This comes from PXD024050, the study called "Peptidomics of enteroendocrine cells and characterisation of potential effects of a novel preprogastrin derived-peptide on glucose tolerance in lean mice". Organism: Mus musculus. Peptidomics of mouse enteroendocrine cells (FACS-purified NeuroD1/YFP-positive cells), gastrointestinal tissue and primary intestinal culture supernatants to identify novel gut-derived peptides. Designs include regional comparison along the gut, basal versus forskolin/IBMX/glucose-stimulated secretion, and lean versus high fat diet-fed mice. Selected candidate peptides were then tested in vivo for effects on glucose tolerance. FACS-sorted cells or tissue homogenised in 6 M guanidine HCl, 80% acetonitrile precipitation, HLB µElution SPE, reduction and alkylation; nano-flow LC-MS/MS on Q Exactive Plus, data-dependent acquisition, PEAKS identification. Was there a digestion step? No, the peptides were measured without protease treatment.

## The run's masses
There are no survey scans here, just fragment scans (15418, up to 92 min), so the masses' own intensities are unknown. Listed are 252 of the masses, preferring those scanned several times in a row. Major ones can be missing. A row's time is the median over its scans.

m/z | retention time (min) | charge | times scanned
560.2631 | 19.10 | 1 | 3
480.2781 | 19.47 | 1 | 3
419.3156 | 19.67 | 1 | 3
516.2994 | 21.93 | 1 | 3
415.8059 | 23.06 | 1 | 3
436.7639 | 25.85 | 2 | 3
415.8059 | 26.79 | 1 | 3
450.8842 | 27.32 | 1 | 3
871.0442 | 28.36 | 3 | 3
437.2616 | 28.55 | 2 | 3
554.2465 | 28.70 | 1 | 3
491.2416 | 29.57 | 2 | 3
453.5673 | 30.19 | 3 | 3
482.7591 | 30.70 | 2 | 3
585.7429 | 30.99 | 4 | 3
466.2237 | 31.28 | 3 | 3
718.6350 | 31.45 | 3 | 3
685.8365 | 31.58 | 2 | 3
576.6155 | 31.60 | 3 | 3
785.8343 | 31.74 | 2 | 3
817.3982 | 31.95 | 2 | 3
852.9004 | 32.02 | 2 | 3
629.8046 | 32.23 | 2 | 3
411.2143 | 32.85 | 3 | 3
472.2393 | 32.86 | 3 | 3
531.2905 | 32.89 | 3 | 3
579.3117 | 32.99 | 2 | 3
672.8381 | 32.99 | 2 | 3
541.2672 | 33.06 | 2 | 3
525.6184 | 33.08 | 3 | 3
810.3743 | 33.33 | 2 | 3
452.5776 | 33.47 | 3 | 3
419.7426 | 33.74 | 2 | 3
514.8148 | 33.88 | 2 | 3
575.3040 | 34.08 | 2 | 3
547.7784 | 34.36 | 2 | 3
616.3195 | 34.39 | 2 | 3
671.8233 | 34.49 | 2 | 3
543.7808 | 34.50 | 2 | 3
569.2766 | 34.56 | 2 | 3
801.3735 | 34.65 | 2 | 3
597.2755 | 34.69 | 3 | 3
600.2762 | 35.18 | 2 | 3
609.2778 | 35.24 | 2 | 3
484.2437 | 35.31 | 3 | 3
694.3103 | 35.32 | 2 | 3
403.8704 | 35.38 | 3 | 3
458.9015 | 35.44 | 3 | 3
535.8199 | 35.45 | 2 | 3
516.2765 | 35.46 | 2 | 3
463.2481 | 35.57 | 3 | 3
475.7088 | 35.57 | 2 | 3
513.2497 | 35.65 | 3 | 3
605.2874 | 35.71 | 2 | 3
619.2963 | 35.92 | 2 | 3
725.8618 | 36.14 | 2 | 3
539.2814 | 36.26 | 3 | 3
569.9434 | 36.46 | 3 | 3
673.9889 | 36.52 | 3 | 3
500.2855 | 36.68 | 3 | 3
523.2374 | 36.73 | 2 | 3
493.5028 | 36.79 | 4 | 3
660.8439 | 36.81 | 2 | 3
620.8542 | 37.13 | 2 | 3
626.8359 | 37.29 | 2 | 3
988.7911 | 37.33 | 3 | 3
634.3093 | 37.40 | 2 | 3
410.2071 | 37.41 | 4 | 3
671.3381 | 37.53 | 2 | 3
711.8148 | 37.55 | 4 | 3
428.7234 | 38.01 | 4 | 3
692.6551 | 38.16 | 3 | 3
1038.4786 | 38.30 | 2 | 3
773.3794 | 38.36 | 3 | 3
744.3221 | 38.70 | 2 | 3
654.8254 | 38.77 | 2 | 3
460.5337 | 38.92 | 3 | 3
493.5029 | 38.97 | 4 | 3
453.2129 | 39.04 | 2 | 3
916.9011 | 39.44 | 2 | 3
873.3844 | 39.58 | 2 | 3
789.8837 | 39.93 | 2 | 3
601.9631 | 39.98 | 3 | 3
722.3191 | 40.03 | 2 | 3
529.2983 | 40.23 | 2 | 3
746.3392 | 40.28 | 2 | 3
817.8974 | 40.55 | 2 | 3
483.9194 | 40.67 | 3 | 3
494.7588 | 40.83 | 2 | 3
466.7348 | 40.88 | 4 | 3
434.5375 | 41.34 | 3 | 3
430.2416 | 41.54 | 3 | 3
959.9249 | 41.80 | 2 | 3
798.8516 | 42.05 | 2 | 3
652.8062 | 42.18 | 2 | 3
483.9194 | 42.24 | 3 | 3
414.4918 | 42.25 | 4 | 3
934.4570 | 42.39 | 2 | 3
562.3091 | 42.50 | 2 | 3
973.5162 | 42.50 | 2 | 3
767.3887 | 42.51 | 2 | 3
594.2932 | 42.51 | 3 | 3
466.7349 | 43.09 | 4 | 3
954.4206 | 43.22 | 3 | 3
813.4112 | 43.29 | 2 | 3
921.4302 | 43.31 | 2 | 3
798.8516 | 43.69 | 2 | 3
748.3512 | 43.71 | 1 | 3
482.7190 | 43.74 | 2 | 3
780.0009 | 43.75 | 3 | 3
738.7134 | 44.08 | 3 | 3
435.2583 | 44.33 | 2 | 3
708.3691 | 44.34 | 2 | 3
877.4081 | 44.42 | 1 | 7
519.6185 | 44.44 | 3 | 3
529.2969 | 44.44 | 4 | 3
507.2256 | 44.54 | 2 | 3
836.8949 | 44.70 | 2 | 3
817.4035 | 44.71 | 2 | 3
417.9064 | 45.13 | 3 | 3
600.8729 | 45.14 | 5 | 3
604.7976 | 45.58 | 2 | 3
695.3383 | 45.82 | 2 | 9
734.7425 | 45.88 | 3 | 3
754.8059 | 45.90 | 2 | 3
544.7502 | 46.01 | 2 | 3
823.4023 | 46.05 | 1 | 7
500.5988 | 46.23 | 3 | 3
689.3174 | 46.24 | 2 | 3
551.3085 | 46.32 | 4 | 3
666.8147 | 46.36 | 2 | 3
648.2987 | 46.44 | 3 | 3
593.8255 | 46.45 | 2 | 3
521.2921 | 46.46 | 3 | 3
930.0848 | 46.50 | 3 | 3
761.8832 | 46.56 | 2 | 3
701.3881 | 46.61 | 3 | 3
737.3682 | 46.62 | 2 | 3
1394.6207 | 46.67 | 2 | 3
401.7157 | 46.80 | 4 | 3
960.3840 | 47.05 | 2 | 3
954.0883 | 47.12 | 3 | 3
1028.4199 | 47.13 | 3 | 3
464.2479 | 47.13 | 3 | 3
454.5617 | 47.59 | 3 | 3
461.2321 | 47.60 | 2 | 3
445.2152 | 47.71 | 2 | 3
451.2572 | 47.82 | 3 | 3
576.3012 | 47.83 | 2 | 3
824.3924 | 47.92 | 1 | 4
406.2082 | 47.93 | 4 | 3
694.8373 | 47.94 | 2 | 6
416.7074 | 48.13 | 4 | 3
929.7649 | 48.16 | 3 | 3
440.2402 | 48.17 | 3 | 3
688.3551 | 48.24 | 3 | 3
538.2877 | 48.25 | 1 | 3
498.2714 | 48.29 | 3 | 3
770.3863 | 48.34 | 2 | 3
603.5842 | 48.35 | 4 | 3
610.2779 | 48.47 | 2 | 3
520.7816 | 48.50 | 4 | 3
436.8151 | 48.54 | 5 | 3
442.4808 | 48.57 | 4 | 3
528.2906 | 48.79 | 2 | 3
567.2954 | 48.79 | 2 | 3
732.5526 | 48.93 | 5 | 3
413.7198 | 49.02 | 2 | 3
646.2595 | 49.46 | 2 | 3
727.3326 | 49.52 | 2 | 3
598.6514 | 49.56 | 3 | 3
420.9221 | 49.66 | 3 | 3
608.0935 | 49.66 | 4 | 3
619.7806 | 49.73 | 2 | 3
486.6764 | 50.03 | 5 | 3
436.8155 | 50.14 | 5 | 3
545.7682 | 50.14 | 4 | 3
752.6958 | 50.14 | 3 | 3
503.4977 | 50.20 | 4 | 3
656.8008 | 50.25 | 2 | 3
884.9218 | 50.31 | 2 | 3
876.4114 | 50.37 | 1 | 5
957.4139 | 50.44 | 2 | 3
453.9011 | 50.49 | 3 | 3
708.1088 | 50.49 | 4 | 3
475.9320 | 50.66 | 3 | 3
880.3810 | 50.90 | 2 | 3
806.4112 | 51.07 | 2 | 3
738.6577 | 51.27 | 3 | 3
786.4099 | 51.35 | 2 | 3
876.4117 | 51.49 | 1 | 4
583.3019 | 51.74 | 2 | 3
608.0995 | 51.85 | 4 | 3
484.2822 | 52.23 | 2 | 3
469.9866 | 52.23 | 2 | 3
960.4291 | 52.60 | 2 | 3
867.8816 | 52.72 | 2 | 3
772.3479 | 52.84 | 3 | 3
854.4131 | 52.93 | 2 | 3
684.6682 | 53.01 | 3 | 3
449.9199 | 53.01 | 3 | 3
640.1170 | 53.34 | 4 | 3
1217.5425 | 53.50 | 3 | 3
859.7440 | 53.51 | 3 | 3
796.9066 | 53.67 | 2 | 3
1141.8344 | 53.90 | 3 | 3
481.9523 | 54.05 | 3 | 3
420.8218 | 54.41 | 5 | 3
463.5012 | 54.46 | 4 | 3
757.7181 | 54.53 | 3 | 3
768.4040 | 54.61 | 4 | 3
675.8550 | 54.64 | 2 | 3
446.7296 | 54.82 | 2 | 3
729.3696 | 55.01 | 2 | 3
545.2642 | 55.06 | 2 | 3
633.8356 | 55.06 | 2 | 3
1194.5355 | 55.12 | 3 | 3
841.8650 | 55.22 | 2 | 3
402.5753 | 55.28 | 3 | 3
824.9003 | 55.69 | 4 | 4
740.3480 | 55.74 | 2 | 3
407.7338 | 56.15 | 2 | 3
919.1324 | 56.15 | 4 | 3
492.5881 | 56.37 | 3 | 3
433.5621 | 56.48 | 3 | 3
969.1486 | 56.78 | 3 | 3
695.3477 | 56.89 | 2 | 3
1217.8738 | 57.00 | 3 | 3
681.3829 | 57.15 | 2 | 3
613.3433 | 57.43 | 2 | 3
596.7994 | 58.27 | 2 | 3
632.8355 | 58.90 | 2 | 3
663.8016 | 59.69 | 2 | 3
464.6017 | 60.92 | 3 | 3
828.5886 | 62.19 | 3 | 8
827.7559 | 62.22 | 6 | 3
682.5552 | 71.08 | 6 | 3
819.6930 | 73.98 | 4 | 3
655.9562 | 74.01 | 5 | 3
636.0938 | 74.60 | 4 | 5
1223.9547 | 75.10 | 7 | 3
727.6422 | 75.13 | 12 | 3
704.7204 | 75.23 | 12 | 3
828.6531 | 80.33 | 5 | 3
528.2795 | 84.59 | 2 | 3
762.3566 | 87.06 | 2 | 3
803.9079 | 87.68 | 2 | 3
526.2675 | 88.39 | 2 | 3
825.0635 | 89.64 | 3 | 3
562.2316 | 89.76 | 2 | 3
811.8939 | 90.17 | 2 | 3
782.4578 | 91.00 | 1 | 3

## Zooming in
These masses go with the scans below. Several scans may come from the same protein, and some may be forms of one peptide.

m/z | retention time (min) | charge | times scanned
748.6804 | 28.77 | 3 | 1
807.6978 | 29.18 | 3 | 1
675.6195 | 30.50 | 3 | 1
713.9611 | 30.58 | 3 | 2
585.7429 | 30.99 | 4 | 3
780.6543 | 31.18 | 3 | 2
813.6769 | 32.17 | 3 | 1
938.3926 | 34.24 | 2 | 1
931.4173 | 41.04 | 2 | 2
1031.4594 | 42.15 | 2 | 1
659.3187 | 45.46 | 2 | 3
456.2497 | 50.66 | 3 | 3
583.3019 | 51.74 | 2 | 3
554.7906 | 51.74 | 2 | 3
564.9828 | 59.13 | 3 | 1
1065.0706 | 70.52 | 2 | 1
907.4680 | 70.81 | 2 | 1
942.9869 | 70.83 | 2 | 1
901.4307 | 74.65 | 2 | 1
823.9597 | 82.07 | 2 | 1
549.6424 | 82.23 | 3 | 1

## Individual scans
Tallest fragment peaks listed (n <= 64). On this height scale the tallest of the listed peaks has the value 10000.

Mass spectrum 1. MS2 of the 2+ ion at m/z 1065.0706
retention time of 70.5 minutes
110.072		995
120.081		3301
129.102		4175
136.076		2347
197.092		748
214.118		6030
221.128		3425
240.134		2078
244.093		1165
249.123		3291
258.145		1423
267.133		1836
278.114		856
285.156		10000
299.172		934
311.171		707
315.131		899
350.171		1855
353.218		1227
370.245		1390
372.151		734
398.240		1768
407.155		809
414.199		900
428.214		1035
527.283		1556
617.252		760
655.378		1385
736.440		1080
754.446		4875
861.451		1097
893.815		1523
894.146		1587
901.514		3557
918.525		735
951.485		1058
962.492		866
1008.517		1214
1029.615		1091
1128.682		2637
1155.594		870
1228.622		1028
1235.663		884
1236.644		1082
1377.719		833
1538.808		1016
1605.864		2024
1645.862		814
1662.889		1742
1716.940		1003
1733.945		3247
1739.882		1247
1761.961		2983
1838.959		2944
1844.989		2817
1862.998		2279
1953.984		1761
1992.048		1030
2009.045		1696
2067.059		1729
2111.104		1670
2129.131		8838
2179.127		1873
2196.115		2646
Fragment annotation: y2 at 267.133, y11 at 1228.622, y16 at 1844.989, b2 at 214.118, b3 at 285.156, b4 at 398.240, b5 at 527.283, b6 at 655.378, b7 at 754.446, b8 at 901.514, b9 at 1029.615, b10 at 1128.682, b14 at 1605.864, b15 at 1662.889, b16 at 1761.961, b17 at 1862.998, y2-H2O at 249.123, y3-H2O at 350.171, b2-NH3 at 197.092, b7-H2O at 736.440, b15-NH3 at 1645.862, b18-H2O at 1992.048, a4 at 370.245, parent at 2129.131, EK-H2O internal at 240.134, NE internal at 244.093, EK internal at 258.145, YN internal at 278.114, NAI internal at 299.172, NEA internal at 315.131, NEAG internal at 372.151, YNE internal at 407.155, NAIE internal at 428.214, Imm-F at 120.081, Imm-Y at 136.076
Possible sequences:
1. VNAIEKVFKVYNEAGVTFT (prob. 99%)

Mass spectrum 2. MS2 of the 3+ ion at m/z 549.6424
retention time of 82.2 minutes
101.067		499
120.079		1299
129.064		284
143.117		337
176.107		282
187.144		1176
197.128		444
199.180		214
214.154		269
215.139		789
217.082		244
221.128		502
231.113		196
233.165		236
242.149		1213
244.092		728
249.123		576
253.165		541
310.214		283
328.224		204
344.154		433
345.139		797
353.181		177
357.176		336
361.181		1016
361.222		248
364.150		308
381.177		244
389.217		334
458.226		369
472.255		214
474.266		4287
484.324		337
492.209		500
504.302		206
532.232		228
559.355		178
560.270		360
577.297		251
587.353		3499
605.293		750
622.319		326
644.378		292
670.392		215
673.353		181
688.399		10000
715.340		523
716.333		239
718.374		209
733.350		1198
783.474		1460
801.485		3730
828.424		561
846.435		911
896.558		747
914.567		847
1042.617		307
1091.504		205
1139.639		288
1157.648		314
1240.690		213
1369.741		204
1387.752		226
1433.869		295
Fragment annotation: y3 at 361.181, y4 at 474.266, y5 at 587.353, y6 at 688.399, y7 at 801.485, y8 at 914.567, y9 at 1042.617, y10 at 1157.648, b2 at 129.064, b3 at 242.149, b4 at 389.217, b6 at 605.293, b7 at 733.350, b8 at 846.435, y3-NH3 at 344.154, y6-H2O at 670.392, y7-H2O at 783.474, y8-H2O at 896.558, y10-H2O at 1139.639, y11-H2O at 1240.690, y12-H2O at 1387.752, b5-H2O at 472.255, b7-H2O at 715.340, b8-H2O at 828.424, a3 at 214.154, a4 at 361.222, a6 at 577.297, LT-CO internal at 187.144, LT-H2O internal at 197.128, LT internal at 215.139, TD internal at 217.082, FT-CO internal at 221.128, FT-H2O internal at 231.113, DQ internal at 244.092, FT internal at 249.123, LLT-H2O internal at 310.214, LLT internal at 328.224, TDQ internal at 345.139, DQL internal at 357.176, FTD internal at 364.150, TDQL internal at 458.226, TLLR internal at 484.324, FTDQ internal at 492.209, Imm-F at 120.079
Possible sequences:
1. AGIFTDQLLTLLRGE (prob. 99%)

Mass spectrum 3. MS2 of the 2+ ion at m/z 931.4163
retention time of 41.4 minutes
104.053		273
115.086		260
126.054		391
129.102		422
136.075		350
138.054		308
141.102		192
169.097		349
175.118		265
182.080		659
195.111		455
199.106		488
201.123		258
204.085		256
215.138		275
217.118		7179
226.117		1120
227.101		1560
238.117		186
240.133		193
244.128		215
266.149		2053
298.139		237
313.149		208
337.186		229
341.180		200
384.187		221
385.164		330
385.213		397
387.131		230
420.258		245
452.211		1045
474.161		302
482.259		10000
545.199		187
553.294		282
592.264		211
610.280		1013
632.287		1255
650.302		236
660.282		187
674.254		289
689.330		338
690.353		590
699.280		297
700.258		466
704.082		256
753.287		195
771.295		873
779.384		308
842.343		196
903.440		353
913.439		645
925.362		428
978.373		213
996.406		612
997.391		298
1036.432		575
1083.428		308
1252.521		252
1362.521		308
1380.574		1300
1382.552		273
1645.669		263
Fragment annotation: y2 at 217.118, y4 at 385.213, y5 at 482.259, y6 at 553.294, y8 at 779.384, b4 at 385.164, b6 at 610.280, b9 at 996.406, b10 at 1083.428, b13 at 1380.574, y2-H2O at 199.106, b3-H2O at 238.117, b6-H2O at 592.264, b7-H2O at 689.330, AP-CO internal at 141.102, AP internal at 169.097, PP internal at 195.111, PQ internal at 226.117, PE internal at 227.101, APP internal at 266.149, PEA internal at 298.139, APPA internal at 337.186, PEC(cam) internal at 387.131, PEPQ internal at 452.211, PEC(cam)S internal at 474.161, PEC(cam)SPE internal at 700.258
Possible sequences:
1. ASPEPQPEC(cam)SPEAPPAPT (prob. 90%)

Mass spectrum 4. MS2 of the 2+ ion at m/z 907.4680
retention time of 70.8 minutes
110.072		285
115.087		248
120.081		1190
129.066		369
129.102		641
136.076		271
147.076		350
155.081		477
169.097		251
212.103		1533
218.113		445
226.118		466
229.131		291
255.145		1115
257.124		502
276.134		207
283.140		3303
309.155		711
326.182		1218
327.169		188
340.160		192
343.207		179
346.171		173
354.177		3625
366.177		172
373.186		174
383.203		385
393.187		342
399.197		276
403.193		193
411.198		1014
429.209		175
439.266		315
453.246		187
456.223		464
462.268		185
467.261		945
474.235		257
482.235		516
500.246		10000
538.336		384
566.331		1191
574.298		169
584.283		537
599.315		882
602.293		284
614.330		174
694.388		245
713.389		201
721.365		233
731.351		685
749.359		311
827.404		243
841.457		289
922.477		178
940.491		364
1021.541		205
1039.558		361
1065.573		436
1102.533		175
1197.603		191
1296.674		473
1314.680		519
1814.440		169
Fragment annotation: y2 at 147.076, y3 at 218.113, y5 at 346.171, y6 at 403.193, y7 at 500.246, y8 at 599.315, y14 at 1065.573, b2 at 129.066, b3 at 276.134, b4 at 373.186, b7 at 602.293, b8 at 749.359, b13 at 1102.533, b15 at 1314.680, b7-H2O at 584.283, b8-H2O at 731.351, b14-H2O at 1197.603, b15-H2O at 1296.674, a7 at 574.298, a8 at 721.365, PG internal at 155.081, PA internal at 169.097, PGG internal at 212.103, PAG internal at 226.118, GAGA internal at 257.124, PGAG internal at 283.140, PAGT internal at 327.169, PGAGA internal at 354.177, PGGAAG internal at 411.198, PGAGAL internal at 467.261, PAGTF internal at 474.235, Imm-F at 120.081
Possible sequences:
1. GAFPAGTFPGAGALVPGGAAGA (prob. 99%)

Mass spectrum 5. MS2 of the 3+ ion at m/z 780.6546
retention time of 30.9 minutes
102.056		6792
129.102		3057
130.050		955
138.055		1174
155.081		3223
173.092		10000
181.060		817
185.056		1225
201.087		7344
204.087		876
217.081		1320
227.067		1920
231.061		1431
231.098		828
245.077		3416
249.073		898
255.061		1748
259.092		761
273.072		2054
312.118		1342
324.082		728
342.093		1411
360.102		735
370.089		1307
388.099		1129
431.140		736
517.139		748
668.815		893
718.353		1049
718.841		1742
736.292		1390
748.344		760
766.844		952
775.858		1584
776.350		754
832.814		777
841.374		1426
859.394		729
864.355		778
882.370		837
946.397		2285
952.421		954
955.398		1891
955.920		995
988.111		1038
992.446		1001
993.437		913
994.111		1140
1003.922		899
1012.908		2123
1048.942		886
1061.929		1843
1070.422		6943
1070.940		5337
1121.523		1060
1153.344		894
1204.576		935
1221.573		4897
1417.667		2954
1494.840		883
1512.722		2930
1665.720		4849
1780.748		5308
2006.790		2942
Fragment annotation: y2 at 249.073, y6 at 736.292, y7 at 864.355, y8 at 992.446, y10 at 1221.573, y11^2+ at 668.815, y12^2+ at 718.353, y13^2+ at 775.858, y14 at 1665.720, y15 at 1780.748, y16^2+ at 955.398, y17^2+ at 1012.908, y18^2+ at 1070.422, b2 at 201.087, b4 at 431.140, y2-H2O at 231.061, y3-H2O at 360.102, y10-NH3 at 1204.576, y12-H2O at 1417.667, y13-H2O^2+ at 766.844, y15-NH3^2+ at 882.370, y16-H2O^2+ at 946.397, y17-H2O at 2006.790, y17-H2O^2+ at 1003.922, y18-NH3^2+ at 1061.929, a2 at 173.092, DT internal at 217.081, ED-H2O internal at 227.067, TE internal at 231.098, ED internal at 245.077, EE internal at 259.092, Imm-E at 102.056
Possible sequences:
1. AEDDEDDDVDTKKQKTEEDD (prob. 99%)

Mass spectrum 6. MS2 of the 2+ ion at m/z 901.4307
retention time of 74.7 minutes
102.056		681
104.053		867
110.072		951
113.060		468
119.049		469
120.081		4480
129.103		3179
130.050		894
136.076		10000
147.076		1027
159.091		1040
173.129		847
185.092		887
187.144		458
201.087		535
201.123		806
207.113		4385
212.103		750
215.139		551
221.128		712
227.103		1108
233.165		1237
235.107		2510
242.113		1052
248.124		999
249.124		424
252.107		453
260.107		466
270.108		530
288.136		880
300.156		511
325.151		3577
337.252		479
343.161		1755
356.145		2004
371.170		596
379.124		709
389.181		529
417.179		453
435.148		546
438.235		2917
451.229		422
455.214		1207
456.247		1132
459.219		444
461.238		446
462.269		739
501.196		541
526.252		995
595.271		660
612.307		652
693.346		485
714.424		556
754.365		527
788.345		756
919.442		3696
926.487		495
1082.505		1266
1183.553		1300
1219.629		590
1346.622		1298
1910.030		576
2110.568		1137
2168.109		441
Fragment annotation: y5 at 693.346, y7 at 919.442, y8 at 1082.505, y9 at 1183.553, y10 at 1346.622, b2 at 185.092, b3 at 242.113, b4 at 343.161, b5 at 456.247, b4-H2O at 325.151, b5-H2O at 438.235, TL-CO internal at 187.144, TL internal at 215.139, PE internal at 227.103, PENWRA internal at 754.365, Imm-E at 102.056, Imm-F at 120.081, Imm-Y at 136.076, Imm-W at 159.091
Possible sequences:
1. (ac)-AAGTLYTYPENWRAF (prob. 99%)

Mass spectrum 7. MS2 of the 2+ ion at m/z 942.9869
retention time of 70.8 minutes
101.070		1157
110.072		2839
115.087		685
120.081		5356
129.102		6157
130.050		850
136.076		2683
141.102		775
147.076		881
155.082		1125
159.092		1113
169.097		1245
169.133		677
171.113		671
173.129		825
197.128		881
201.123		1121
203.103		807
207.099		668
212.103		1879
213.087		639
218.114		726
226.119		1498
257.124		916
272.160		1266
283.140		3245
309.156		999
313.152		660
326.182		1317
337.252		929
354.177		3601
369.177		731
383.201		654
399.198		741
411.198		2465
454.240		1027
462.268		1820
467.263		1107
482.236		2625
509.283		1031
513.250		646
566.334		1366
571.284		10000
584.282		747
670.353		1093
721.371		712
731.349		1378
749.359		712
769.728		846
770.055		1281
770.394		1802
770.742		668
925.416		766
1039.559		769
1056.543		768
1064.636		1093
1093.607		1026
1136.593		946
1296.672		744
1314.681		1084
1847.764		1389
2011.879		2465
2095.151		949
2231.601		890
Against scan 4, this peptide measures about 71.04 Da heavier. Recurring here: scan 4's b8 and b15. Shifted by that mass: scan 4's y2 to 218.114 (y3 here), y7 to 571.284 (y8 here), y8 to 670.353 (y9 here), y14 to 1136.593 (y15 here).
Fragment annotation: y3 at 218.114, y8 at 571.284, y9 at 670.353, y14 at 1039.559, y15 at 1136.593, b8 at 749.359, b15 at 1314.681, b7-H2O at 584.282, b8-H2O at 731.349, b15-H2O at 1296.672, a2 at 101.070, a8 at 721.371, PGG internal at 212.103, PAG internal at 226.119, GAGA internal at 257.124, PGAG internal at 283.140, PGAGA internal at 354.177, PGGAAG internal at 411.198, PGAGAL internal at 467.263, Imm-F at 120.081
Possible sequences:
1. GAFPAGTFPGAGALVPGGAAGAA (prob. 60%)
2. other (prob. 40%)

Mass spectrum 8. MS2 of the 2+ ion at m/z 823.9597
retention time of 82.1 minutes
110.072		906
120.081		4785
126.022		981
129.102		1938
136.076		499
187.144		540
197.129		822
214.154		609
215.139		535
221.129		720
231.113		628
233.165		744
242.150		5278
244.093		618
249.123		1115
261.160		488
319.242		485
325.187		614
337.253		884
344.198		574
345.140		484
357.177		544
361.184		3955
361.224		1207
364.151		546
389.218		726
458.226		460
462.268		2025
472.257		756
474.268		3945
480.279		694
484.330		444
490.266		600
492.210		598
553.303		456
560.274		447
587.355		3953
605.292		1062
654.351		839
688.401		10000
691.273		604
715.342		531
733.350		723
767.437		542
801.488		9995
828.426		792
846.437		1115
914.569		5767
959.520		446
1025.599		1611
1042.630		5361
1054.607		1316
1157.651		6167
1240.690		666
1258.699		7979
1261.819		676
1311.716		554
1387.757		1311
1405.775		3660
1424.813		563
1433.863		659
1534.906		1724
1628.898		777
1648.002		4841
The same neutral mass as scan 2, at another charge and at about the same time. Shared peaks include that scan's y3, y4, y5, y6, y7, y8, y9 and y10.
Fragment annotation: y3 at 361.184, y4 at 474.268, y5 at 587.355, y6 at 688.401, y7 at 801.488, y8 at 914.569, y9 at 1042.630, y10 at 1157.651, y11 at 1258.699, y12 at 1405.775, b3 at 242.150, b4 at 389.218, b5 at 490.266, b6 at 605.292, b7 at 733.350, b8 at 846.437, b9 at 959.520, y9-NH3 at 1025.599, y11-H2O at 1240.690, y12-H2O at 1387.757, b5-H2O at 472.257, b7-H2O at 715.342, b8-H2O at 828.426, b13-H2O at 1424.813, a3 at 214.154, a4 at 361.224, LT-CO internal at 187.144, LT-H2O internal at 197.129, LT internal at 215.139, FT-CO internal at 221.129, FT-H2O internal at 231.113, IF-CO internal at 233.165, DQ internal at 244.093, FT internal at 249.123, IF internal at 261.160, TDQ internal at 345.140, DQL internal at 357.177, FTD internal at 364.151, TDQL internal at 458.226, FTDQ internal at 492.210, Imm-F at 120.081
Possible sequences:
1. AGIFTDQLLTLLRGE (prob. 99%)

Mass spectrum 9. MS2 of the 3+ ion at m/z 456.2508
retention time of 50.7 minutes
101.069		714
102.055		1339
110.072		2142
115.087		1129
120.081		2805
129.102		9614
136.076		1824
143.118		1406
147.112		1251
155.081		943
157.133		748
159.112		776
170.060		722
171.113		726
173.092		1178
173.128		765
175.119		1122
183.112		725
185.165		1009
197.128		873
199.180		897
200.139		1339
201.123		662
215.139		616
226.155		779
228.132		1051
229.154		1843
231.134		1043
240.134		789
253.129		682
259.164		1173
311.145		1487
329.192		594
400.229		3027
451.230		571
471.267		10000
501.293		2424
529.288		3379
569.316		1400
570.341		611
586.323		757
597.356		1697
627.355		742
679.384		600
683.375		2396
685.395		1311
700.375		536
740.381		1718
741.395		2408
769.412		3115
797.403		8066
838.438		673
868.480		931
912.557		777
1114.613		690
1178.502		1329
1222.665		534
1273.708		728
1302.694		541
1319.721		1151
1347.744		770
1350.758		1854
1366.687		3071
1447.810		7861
Fragment annotation: y2 at 173.092, y3 at 329.192, y4 at 400.229, y5 at 471.267, y6 at 570.341, y7 at 627.355, y9 at 741.395, b5 at 529.288, b8 at 740.381, b9 at 797.403, y2-H2O at 155.081, a2 at 101.069, a5 at 501.293, a9 at 769.412, GVA internal at 228.132, Imm-F at 120.081
Possible sequences:
1. GARPFPGGGVAARPG (prob. 99%)

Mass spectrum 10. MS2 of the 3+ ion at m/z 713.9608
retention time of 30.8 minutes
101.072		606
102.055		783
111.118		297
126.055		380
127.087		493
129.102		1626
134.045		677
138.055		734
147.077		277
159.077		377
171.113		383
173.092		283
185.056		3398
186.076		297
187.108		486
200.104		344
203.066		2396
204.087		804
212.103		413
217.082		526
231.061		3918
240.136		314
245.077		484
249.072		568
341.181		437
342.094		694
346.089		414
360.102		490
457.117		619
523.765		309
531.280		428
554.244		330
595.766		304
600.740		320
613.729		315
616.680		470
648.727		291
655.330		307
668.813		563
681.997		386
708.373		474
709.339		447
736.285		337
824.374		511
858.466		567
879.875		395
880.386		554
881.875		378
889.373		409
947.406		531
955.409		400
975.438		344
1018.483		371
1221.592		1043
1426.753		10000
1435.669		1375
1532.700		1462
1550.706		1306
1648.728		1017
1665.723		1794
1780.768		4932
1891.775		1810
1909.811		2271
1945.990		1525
Against scan 5, the neutral mass is about 200.08 Da lighter. Shared peaks include scan 5's y2, y6, y10, y11^2+, y14, y15 and y16^2+. Shifted by that mass: scan 5's b4 to 231.061 (b2 here).
Fragment annotation: y1 at 134.045, y2 at 249.072, y6 at 736.285, y10 at 1221.592, y11^2+ at 668.813, y12 at 1435.669, y13 at 1550.706, y14 at 1665.723, y15 at 1780.768, y16 at 1909.811, y16^2+ at 955.409, b2 at 231.061, b3 at 360.102, b15^2+ at 881.875, b16 at 1891.775, y8-NH3 at 975.438, y12-H2O^2+ at 709.339, y14-NH3 at 1648.728, y14-H2O^2+ at 824.374, b3-H2O at 342.094, b4-H2O at 457.117, a2 at 203.066, DT internal at 217.082, DE internal at 245.077, DDD internal at 346.089, Imm-Q at 101.072, Imm-E at 102.055
Possible sequences:
1. DDEDDDVDTKKQKTEEDD (prob. 99%)

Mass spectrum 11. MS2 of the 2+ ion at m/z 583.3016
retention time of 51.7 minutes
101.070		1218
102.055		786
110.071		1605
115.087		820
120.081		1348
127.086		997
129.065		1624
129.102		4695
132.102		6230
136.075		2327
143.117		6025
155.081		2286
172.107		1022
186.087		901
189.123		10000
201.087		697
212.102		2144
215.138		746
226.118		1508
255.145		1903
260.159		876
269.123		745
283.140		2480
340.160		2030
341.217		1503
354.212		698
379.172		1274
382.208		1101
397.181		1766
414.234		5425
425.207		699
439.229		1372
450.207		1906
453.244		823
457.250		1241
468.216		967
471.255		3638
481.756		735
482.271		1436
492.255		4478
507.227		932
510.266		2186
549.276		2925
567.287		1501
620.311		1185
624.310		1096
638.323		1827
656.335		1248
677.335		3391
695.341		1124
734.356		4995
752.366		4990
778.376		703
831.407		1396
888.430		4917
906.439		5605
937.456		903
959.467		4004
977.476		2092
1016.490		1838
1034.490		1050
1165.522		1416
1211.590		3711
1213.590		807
Fragment annotation: y1 at 132.102, y2 at 189.123, y3 at 260.159, y5 at 414.234, y6 at 471.255, y9 at 656.335, b2 at 129.065, b3 at 186.087, b4 at 283.140, b5 at 340.160, b6 at 397.181, b7 at 510.266, b8 at 567.287, b9 at 624.310, b10 at 695.341, b11 at 752.366, b13 at 906.439, b14 at 977.476, b15 at 1034.490, b6-H2O at 379.172, b7-H2O at 492.255, b8-H2O at 549.276, b10-H2O at 677.335, b11-H2O at 734.356, b12-H2O at 831.407, b13-H2O at 888.430, b14-H2O at 959.467, b15-H2O at 1016.490, a2 at 101.070, a4 at 255.145, a7 at 482.271, GP-CO internal at 127.086, GP internal at 155.081, GPG internal at 212.102, AGP internal at 226.118, GPGG internal at 269.123, PGGLG internal at 382.208, PGGLGG internal at 439.229
Possible sequences:
1. GAGPGGLGGAGPGAGL (prob. 99%)

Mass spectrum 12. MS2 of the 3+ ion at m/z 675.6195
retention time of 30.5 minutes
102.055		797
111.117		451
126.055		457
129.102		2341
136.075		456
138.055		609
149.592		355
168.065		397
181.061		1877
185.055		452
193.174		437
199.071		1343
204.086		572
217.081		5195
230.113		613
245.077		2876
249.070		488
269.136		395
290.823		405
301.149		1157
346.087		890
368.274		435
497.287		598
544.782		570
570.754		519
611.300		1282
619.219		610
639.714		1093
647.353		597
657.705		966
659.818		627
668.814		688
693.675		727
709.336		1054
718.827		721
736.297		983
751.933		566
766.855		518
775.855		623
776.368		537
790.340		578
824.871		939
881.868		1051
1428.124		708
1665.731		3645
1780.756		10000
Against scan 10, this peptide measures about 115.02 Da lighter. Shared peaks include that scan's y2, y6, y11^2+, y14 and y15. Shifted by that mass: that scan's b3 to 245.077 (b2 here).
Fragment annotation: y2 at 249.070, y6 at 736.297, y10^2+ at 611.300, y11^2+ at 668.814, y13^2+ at 775.855, y14 at 1665.731, y15 at 1780.756, b2 at 245.077, b12^2+ at 709.336, y11-H2O^2+ at 659.818, y13-H2O^2+ at 766.855, y14-NH3^2+ at 824.871, y15-H2O^2+ at 881.868, a2 at 217.081, DDD internal at 346.087, Imm-E at 102.055
Possible sequences:
1. DEDDDVDTKKQKTEEDD (prob. 99%)

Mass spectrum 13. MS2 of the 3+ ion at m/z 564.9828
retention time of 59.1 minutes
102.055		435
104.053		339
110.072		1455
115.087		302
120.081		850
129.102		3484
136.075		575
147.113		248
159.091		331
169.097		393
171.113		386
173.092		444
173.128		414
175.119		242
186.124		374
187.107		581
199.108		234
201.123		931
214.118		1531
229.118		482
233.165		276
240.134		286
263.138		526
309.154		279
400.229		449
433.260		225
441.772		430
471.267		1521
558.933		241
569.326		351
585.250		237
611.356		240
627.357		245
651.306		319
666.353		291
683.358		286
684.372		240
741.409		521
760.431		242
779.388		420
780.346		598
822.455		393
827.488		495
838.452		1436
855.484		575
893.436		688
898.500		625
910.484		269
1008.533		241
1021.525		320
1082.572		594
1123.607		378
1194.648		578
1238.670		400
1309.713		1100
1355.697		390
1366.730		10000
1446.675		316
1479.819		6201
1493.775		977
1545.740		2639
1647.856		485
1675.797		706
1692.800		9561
Against scan 9, the neutral mass is about 326.20 Da heavier. Recurring here: that scan's y2, y4, y5 and y7. Shifted by that mass: scan 9's b5 to 855.484 (b9 here), b9 to 1123.607 (b13 here).
Fragment annotation: y2 at 173.092, y4 at 400.229, y5 at 471.267, y7 at 627.357, y8 at 684.372, y10 at 838.452, y12 at 1082.572, y13 at 1238.670, y14 at 1309.713, y15 at 1366.730, y16 at 1479.819, b3 at 214.118, b7 at 611.356, b9 at 855.484, b13 at 1123.607, a3 at 186.124, a9 at 827.488, LG internal at 171.113, Imm-F at 120.081
Possible sequences:
1. GGVLGARPFPGGGVAARPG (prob. 99%)

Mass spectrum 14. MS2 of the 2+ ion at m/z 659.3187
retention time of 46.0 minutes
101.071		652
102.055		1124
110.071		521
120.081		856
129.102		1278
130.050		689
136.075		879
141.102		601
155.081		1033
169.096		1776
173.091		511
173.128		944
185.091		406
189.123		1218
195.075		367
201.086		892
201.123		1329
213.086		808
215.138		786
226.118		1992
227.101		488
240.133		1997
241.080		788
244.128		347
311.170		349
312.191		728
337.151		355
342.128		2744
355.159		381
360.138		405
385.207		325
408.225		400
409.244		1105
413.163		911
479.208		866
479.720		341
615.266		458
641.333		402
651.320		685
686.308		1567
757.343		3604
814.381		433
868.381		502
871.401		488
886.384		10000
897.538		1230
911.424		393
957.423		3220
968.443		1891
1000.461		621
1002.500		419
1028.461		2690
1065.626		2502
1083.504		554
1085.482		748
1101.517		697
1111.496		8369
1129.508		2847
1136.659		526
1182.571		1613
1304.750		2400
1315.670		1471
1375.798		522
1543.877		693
Fragment annotation: y2 at 189.123, b1 at 130.050, b2 at 201.086, b5 at 615.266, b6 at 686.308, b7 at 757.343, b8 at 886.384, b9 at 957.423, b10 at 1028.461, b11 at 1129.508, b8-H2O at 868.381, b11-H2O at 1111.496, a1 at 102.055, a2 at 173.091, a10 at 1000.461, a11 at 1101.517, TV-CO internal at 173.128, TV internal at 201.123, AAT-H2O internal at 226.118, AAT internal at 244.128
Possible sequences:
1. (ac)-SAEREAAEAATVA (prob. 99%)

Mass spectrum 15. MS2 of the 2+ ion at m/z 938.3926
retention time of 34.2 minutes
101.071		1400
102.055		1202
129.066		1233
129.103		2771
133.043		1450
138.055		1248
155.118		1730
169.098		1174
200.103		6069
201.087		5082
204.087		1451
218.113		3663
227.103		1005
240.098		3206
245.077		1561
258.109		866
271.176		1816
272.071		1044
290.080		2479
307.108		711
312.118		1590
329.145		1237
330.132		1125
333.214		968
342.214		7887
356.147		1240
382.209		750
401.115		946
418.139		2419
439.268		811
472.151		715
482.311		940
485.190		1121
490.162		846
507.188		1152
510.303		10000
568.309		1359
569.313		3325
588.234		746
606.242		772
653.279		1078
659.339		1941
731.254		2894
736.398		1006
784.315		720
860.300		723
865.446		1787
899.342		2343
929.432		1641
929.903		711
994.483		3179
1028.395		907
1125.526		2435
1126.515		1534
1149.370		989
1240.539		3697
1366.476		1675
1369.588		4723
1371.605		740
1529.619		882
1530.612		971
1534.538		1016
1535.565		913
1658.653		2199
Fragment annotation: y2 at 218.113, y4 at 507.188, y11 at 1366.476, b3 at 271.176, b4 at 342.214, b5 at 439.268, b6 at 510.303, b8 at 736.398, b9 at 865.446, b10 at 994.483, b11 at 1125.526, b12 at 1240.539, b13 at 1369.588, b14 at 1529.619, b15 at 1658.653, y2-H2O at 200.103, y2-NH3 at 201.087, y3-H2O at 329.145, y3-NH3 at 330.132, y4-NH3 at 490.162, a6 at 482.311, AP internal at 169.098, PE internal at 227.103, EQ-H2O internal at 240.098, DE internal at 245.077, EQ internal at 258.109, EC(cam)-H2O internal at 272.071, EC(cam) internal at 290.080, PEE internal at 356.147, C(cam)EQ internal at 418.139, PEEE internal at 485.190, PAPEEE internal at 653.279, PEEEMD internal at 731.254, Imm-Q at 101.071, Imm-E at 102.055, Imm-C(cam) at 133.043, b14 isotope at 1530.612
Possible sequences:
1. KAAAPAPEEEMDEC(cam)EQA (prob. 99%)

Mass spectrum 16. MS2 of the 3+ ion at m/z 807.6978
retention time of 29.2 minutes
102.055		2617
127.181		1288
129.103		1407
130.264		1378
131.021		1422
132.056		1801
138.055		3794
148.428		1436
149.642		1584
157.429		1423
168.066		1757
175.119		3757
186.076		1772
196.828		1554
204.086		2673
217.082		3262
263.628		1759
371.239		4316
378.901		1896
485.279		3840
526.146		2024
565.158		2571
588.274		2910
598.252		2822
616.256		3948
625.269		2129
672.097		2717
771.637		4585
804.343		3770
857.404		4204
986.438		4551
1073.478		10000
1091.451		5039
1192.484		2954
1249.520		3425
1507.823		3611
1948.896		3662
Fragment annotation: y1 at 175.119, y3 at 371.239, y4 at 485.279, y7 at 857.404, y8 at 986.438, y9 at 1073.478, b5 at 588.274, b7 at 804.343, b10 at 1091.451, b11 at 1192.484, b12 at 1249.520, b12^2+ at 625.269, b12-H2O^2+ at 616.256, SE internal at 217.082, Imm-E at 102.055
Possible sequences:
1. SREQSSEASETGVSENEENPVR (prob. 99%)

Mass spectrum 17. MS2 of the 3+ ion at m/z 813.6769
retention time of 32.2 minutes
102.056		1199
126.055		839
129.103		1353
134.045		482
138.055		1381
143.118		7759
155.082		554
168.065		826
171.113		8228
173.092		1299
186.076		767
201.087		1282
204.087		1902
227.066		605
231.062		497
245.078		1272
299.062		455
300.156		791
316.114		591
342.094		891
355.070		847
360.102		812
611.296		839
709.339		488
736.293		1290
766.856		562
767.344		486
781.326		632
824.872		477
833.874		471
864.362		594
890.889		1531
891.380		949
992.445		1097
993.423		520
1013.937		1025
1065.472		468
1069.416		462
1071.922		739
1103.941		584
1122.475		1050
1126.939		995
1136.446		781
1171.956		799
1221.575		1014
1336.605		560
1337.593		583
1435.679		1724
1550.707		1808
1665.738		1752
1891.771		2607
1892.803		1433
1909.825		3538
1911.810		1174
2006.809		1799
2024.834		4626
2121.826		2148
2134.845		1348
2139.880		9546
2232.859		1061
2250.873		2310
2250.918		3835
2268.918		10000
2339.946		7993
Compared with scan 5, this peptide measures about 99.07 Da heavier. The peaks in common include scan 5's y6, y7, y8, y10 and y14. Moved by the same mass: scan 5's b2 to 300.156 (b3 here).
Fragment annotation: y1 at 134.045, y6 at 736.293, y7 at 864.362, y8 at 992.445, y10 at 1221.575, y10^2+ at 611.296, y11 at 1336.605, y12 at 1435.679, y13 at 1550.707, y14 at 1665.738, y15^2+ at 890.889, y16 at 1909.825, y17 at 2024.834, y18 at 2139.880, y19 at 2268.918, y20 at 2339.946, b2 at 171.113, b3 at 300.156, y2-H2O at 231.062, y3-H2O at 360.102, y12-H2O^2+ at 709.339, y13-H2O^2+ at 766.856, y13-NH3^2+ at 767.344, y14-NH3^2+ at 824.872, y16-H2O at 1891.771, y16-NH3 at 1892.803, y17-H2O at 2006.809, y18-H2O at 2121.826, y19-H2O at 2250.918, a2 at 143.118, AE-CO internal at 173.092, AE internal at 201.087, ED-H2O internal at 227.066, ED internal at 245.078, AED internal at 316.114, Imm-E at 102.056
Possible sequences:
1. VAEDDEDDDVDTKKQKTEEDD (prob. 99%)

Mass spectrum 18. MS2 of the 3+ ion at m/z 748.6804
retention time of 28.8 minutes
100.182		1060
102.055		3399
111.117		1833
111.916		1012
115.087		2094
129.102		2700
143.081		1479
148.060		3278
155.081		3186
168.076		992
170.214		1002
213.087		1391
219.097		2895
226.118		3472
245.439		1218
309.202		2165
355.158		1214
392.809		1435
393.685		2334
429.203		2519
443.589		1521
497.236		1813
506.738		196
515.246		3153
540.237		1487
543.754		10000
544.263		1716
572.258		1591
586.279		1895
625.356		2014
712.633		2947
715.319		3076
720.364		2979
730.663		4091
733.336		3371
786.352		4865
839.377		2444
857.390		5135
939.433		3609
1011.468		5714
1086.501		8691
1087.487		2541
Fragment annotation: y1 at 148.060, y2 at 219.097, y7 at 733.336, y12 at 1086.501, y12^2+ at 543.754, b2 at 143.081, b5 at 515.246, b7 at 715.319, b8 at 786.352, b8^2+ at 393.685, b9 at 857.390, b9^2+ at 429.203, b5-H2O at 497.236, b9-H2O at 839.377, b11-H2O at 1011.468, b11-NH3^2+ at 506.738, a2 at 115.087, PG internal at 155.081, PGA internal at 226.118, EPGA internal at 355.158, Imm-E at 102.055
Possible sequences:
1. AAEKDEAAAATEPGAGAADKEAAE (prob. 90%)

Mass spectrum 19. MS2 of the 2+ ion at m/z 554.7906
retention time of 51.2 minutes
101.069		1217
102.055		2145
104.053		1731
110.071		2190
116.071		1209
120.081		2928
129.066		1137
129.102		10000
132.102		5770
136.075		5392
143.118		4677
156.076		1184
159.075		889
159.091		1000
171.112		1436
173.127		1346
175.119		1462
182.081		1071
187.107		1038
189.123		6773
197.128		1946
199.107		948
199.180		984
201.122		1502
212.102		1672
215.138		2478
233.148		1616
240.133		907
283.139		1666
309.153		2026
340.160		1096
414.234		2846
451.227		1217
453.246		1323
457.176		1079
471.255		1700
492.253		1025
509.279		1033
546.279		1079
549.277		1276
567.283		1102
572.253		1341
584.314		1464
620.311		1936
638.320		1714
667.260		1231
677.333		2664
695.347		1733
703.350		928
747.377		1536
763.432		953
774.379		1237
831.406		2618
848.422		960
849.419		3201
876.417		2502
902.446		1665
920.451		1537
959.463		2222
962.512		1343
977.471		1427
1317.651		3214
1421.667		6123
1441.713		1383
Against scan 11, this peptide measures about 57.02 Da lighter. Recurring here: that scan's y1, y2, y5 and y6. Moved by the same mass: that scan's b3 to 129.066 (b2 here), b5 to 283.139 (b4 here), b6 to 340.160 (b5 here), b7 to 453.246 (b6 here), b9 to 567.283 (b8 here).
Fragment annotation: y1 at 132.102, y2 at 189.123, y5 at 414.234, y6 at 471.255, b2 at 129.066, b4 at 283.139, b5 at 340.160, b6 at 453.246, b8 at 567.283, b9 at 638.320, b10 at 695.347, b12 at 849.419, b13 at 920.451, b14 at 977.471, y2-H2O at 171.112, b7-H2O at 492.253, b8-H2O at 549.277, b9-H2O at 620.311, b10-H2O at 677.333, b12-H2O at 831.406, b13-H2O at 902.446, b14-H2O at 959.463, parent-NH3^2+ at 546.279, GPG internal at 212.102
Possible sequences:
1. AGPGGLGGAGPGAGL (prob. 99%)

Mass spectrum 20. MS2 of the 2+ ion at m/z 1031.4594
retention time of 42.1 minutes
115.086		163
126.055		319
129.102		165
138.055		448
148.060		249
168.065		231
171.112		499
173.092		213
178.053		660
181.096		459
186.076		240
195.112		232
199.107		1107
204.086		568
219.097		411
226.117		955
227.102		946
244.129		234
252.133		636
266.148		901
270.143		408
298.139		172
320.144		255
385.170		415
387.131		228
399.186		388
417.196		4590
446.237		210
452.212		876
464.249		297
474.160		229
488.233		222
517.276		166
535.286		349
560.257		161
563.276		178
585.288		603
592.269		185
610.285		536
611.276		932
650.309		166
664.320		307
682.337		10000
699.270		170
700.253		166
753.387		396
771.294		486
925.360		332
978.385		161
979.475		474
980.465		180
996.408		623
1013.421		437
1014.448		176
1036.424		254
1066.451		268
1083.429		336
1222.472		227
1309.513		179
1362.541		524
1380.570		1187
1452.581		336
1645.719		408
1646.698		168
Compared with scan 3, this peptide measures about 200.09 Da heavier. Shared peaks include scan 3's b4, b6, b9, b10 and b13. Moved by the same mass: that scan's y2 to 417.196 (y4 here), y4 to 585.288 (y6 here), y5 to 682.337 (y7 here), y6 to 753.387 (y8 here), y8 to 979.475 (y10 here).
Fragment annotation: y1 at 148.060, y2 at 219.097, y3 at 320.144, y4 at 417.196, y5 at 488.233, y6 at 585.288, y7 at 682.337, y8 at 753.387, y10 at 979.475, b4 at 385.170, b6 at 610.285, b9 at 996.408, b10 at 1083.429, b12 at 1309.513, b13 at 1380.570, b16 at 1645.719, y4-H2O at 399.186, y7-H2O at 664.320, b6-H2O at 592.269, b9-H2O at 978.385, b13-H2O at 1362.541, PT-CO internal at 171.112, TA internal at 173.092, PT-H2O internal at 181.096, PP internal at 195.112, PT internal at 199.107, PQ internal at 226.117, PE internal at 227.102, APT-H2O internal at 252.133, APP internal at 266.148, APT internal at 270.143, PEA internal at 298.139, PEC(cam) internal at 387.131, PEPQ internal at 452.212, PPAPT internal at 464.249, PPAPTA internal at 535.286, PQPEC(cam)S internal at 699.270
Possible sequences:
1. ASPEPQPEC(cam)SPEAPPAPTAE (prob. 99%)

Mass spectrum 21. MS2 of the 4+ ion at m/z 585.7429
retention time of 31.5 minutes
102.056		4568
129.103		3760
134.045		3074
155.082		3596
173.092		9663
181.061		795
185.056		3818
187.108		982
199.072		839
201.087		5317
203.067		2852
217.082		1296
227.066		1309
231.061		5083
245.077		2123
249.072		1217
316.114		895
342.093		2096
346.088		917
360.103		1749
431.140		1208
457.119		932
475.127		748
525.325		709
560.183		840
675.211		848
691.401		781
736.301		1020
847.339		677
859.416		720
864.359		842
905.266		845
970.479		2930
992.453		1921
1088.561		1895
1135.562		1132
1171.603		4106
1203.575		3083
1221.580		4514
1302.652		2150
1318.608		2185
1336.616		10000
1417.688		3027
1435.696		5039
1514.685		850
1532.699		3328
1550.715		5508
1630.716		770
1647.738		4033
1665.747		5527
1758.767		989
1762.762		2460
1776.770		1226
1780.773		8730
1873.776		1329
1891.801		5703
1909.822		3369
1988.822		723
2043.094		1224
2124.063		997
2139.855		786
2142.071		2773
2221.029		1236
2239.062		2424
The same neutral mass as scan 5, in a different charge state. Shared peaks include scan 5's b2, b4, y2, y6, y7, y8, y14 and y15.
Fragment annotation: y1 at 134.045, y2 at 249.072, y6 at 736.301, y7 at 864.359, y8 at 992.453, y11 at 1336.616, y12 at 1435.696, y13 at 1550.715, y14 at 1665.747, y15 at 1780.773, y16 at 1909.822, y18 at 2139.855, b2 at 201.087, b3 at 316.114, b4 at 431.140, b5 at 560.183, b6 at 675.211, b8 at 905.266, y2-H2O at 231.061, y3-H2O at 360.103, y7-NH3 at 847.339, y10-H2O at 1203.575, y11-H2O at 1318.608, y12-H2O at 1417.688, y13-H2O at 1532.699, y14-H2O at 1647.738, y15-H2O at 1762.762, y16-H2O at 1891.801, a2 at 173.092, DT-H2O internal at 199.072, DT internal at 217.082, ED-H2O internal at 227.066, ED internal at 245.077, DDD internal at 346.088, Imm-E at 102.056
Possible sequences:
1. AEDDEDDDVDTKKQKTEEDD (prob. 99%)

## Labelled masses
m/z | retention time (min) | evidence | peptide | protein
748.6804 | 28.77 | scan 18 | AAEKDEAAAATEPGAGAADKEAAE | Marcks
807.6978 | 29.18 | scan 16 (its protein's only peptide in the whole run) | SREQSSEASETGVSENEENPVR | Pds5a (rests on one peptide)
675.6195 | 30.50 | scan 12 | DEDDDVDTKKQKTEEDD | Ptma
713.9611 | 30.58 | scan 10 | DDEDDDVDTKKQKTEEDD | Ptma
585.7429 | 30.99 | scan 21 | AEDDEDDDVDTKKQKTEEDD | Ptma
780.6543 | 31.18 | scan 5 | AEDDEDDDVDTKKQKTEEDD | Ptma
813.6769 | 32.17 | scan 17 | VAEDDEDDDVDTKKQKTEEDD | Ptma
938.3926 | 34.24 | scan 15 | KAAAPAPEEEMDEC(cam)EQA | Eef1g
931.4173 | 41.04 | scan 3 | ASPEPQPEC(cam)SPEAPPAPT | Marcks
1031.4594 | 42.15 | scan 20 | ASPEPQPEC(cam)SPEAPPAPTAE | Marcks
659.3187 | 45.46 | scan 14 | (ac)-SAEREAAEAATVA | Vat1
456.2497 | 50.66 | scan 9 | GARPFPGGGVAARPG | Eln
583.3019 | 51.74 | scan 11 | GAGPGGLGGAGPGAGL | Eln
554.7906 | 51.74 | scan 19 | AGPGGLGGAGPGAGL | Eln
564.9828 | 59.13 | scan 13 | GGVLGARPFPGGGVAARPG | Eln
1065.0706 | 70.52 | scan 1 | VNAIEKVFKVYNEAGVTFT | Glud1
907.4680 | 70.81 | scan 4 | GAFPAGTFPGAGALVPGGAAGA | Eln
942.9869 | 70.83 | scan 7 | GAFPAGTFPGAGALVPGGAAGAA (uncertain) | Eln, if the peptide is right
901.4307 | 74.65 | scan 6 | (ac)-AAGTLYTYPENWRAF | Eef1g
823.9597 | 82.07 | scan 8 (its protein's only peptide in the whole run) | AGIFTDQLLTLLRGE | Apoc2 (rests on one peptide)
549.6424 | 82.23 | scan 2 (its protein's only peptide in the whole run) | AGIFTDQLLTLLRGE | Apoc2 (rests on one peptide)

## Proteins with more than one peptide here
- Scans 3, 18 and 20: 3 peptides of Myristoylated alanine-rich C-kinase substrate (Marcks, P26645). These scans cover residues 82-105 and 290-309 of its 309 residues.
- Scans 4, 9, 11, 13 and 19: 5 peptides of Elastin (Eln, P54320). These scans cover residues 81-118 and 793-811 of its 860 residues. Scan 7 may belong here too.
- Scans 5, 10, 12, 17 and 21: 4 peptides of Prothymosin alpha (Ptma, P26350). These scans cover residues 91-111 of its 111 residues.
- Scans 6 and 15: 2 peptides of Elongation factor 1-gamma (Eef1g, Q9D8N0). These scans cover residues 2-16 and 253-269 of its 437 residues.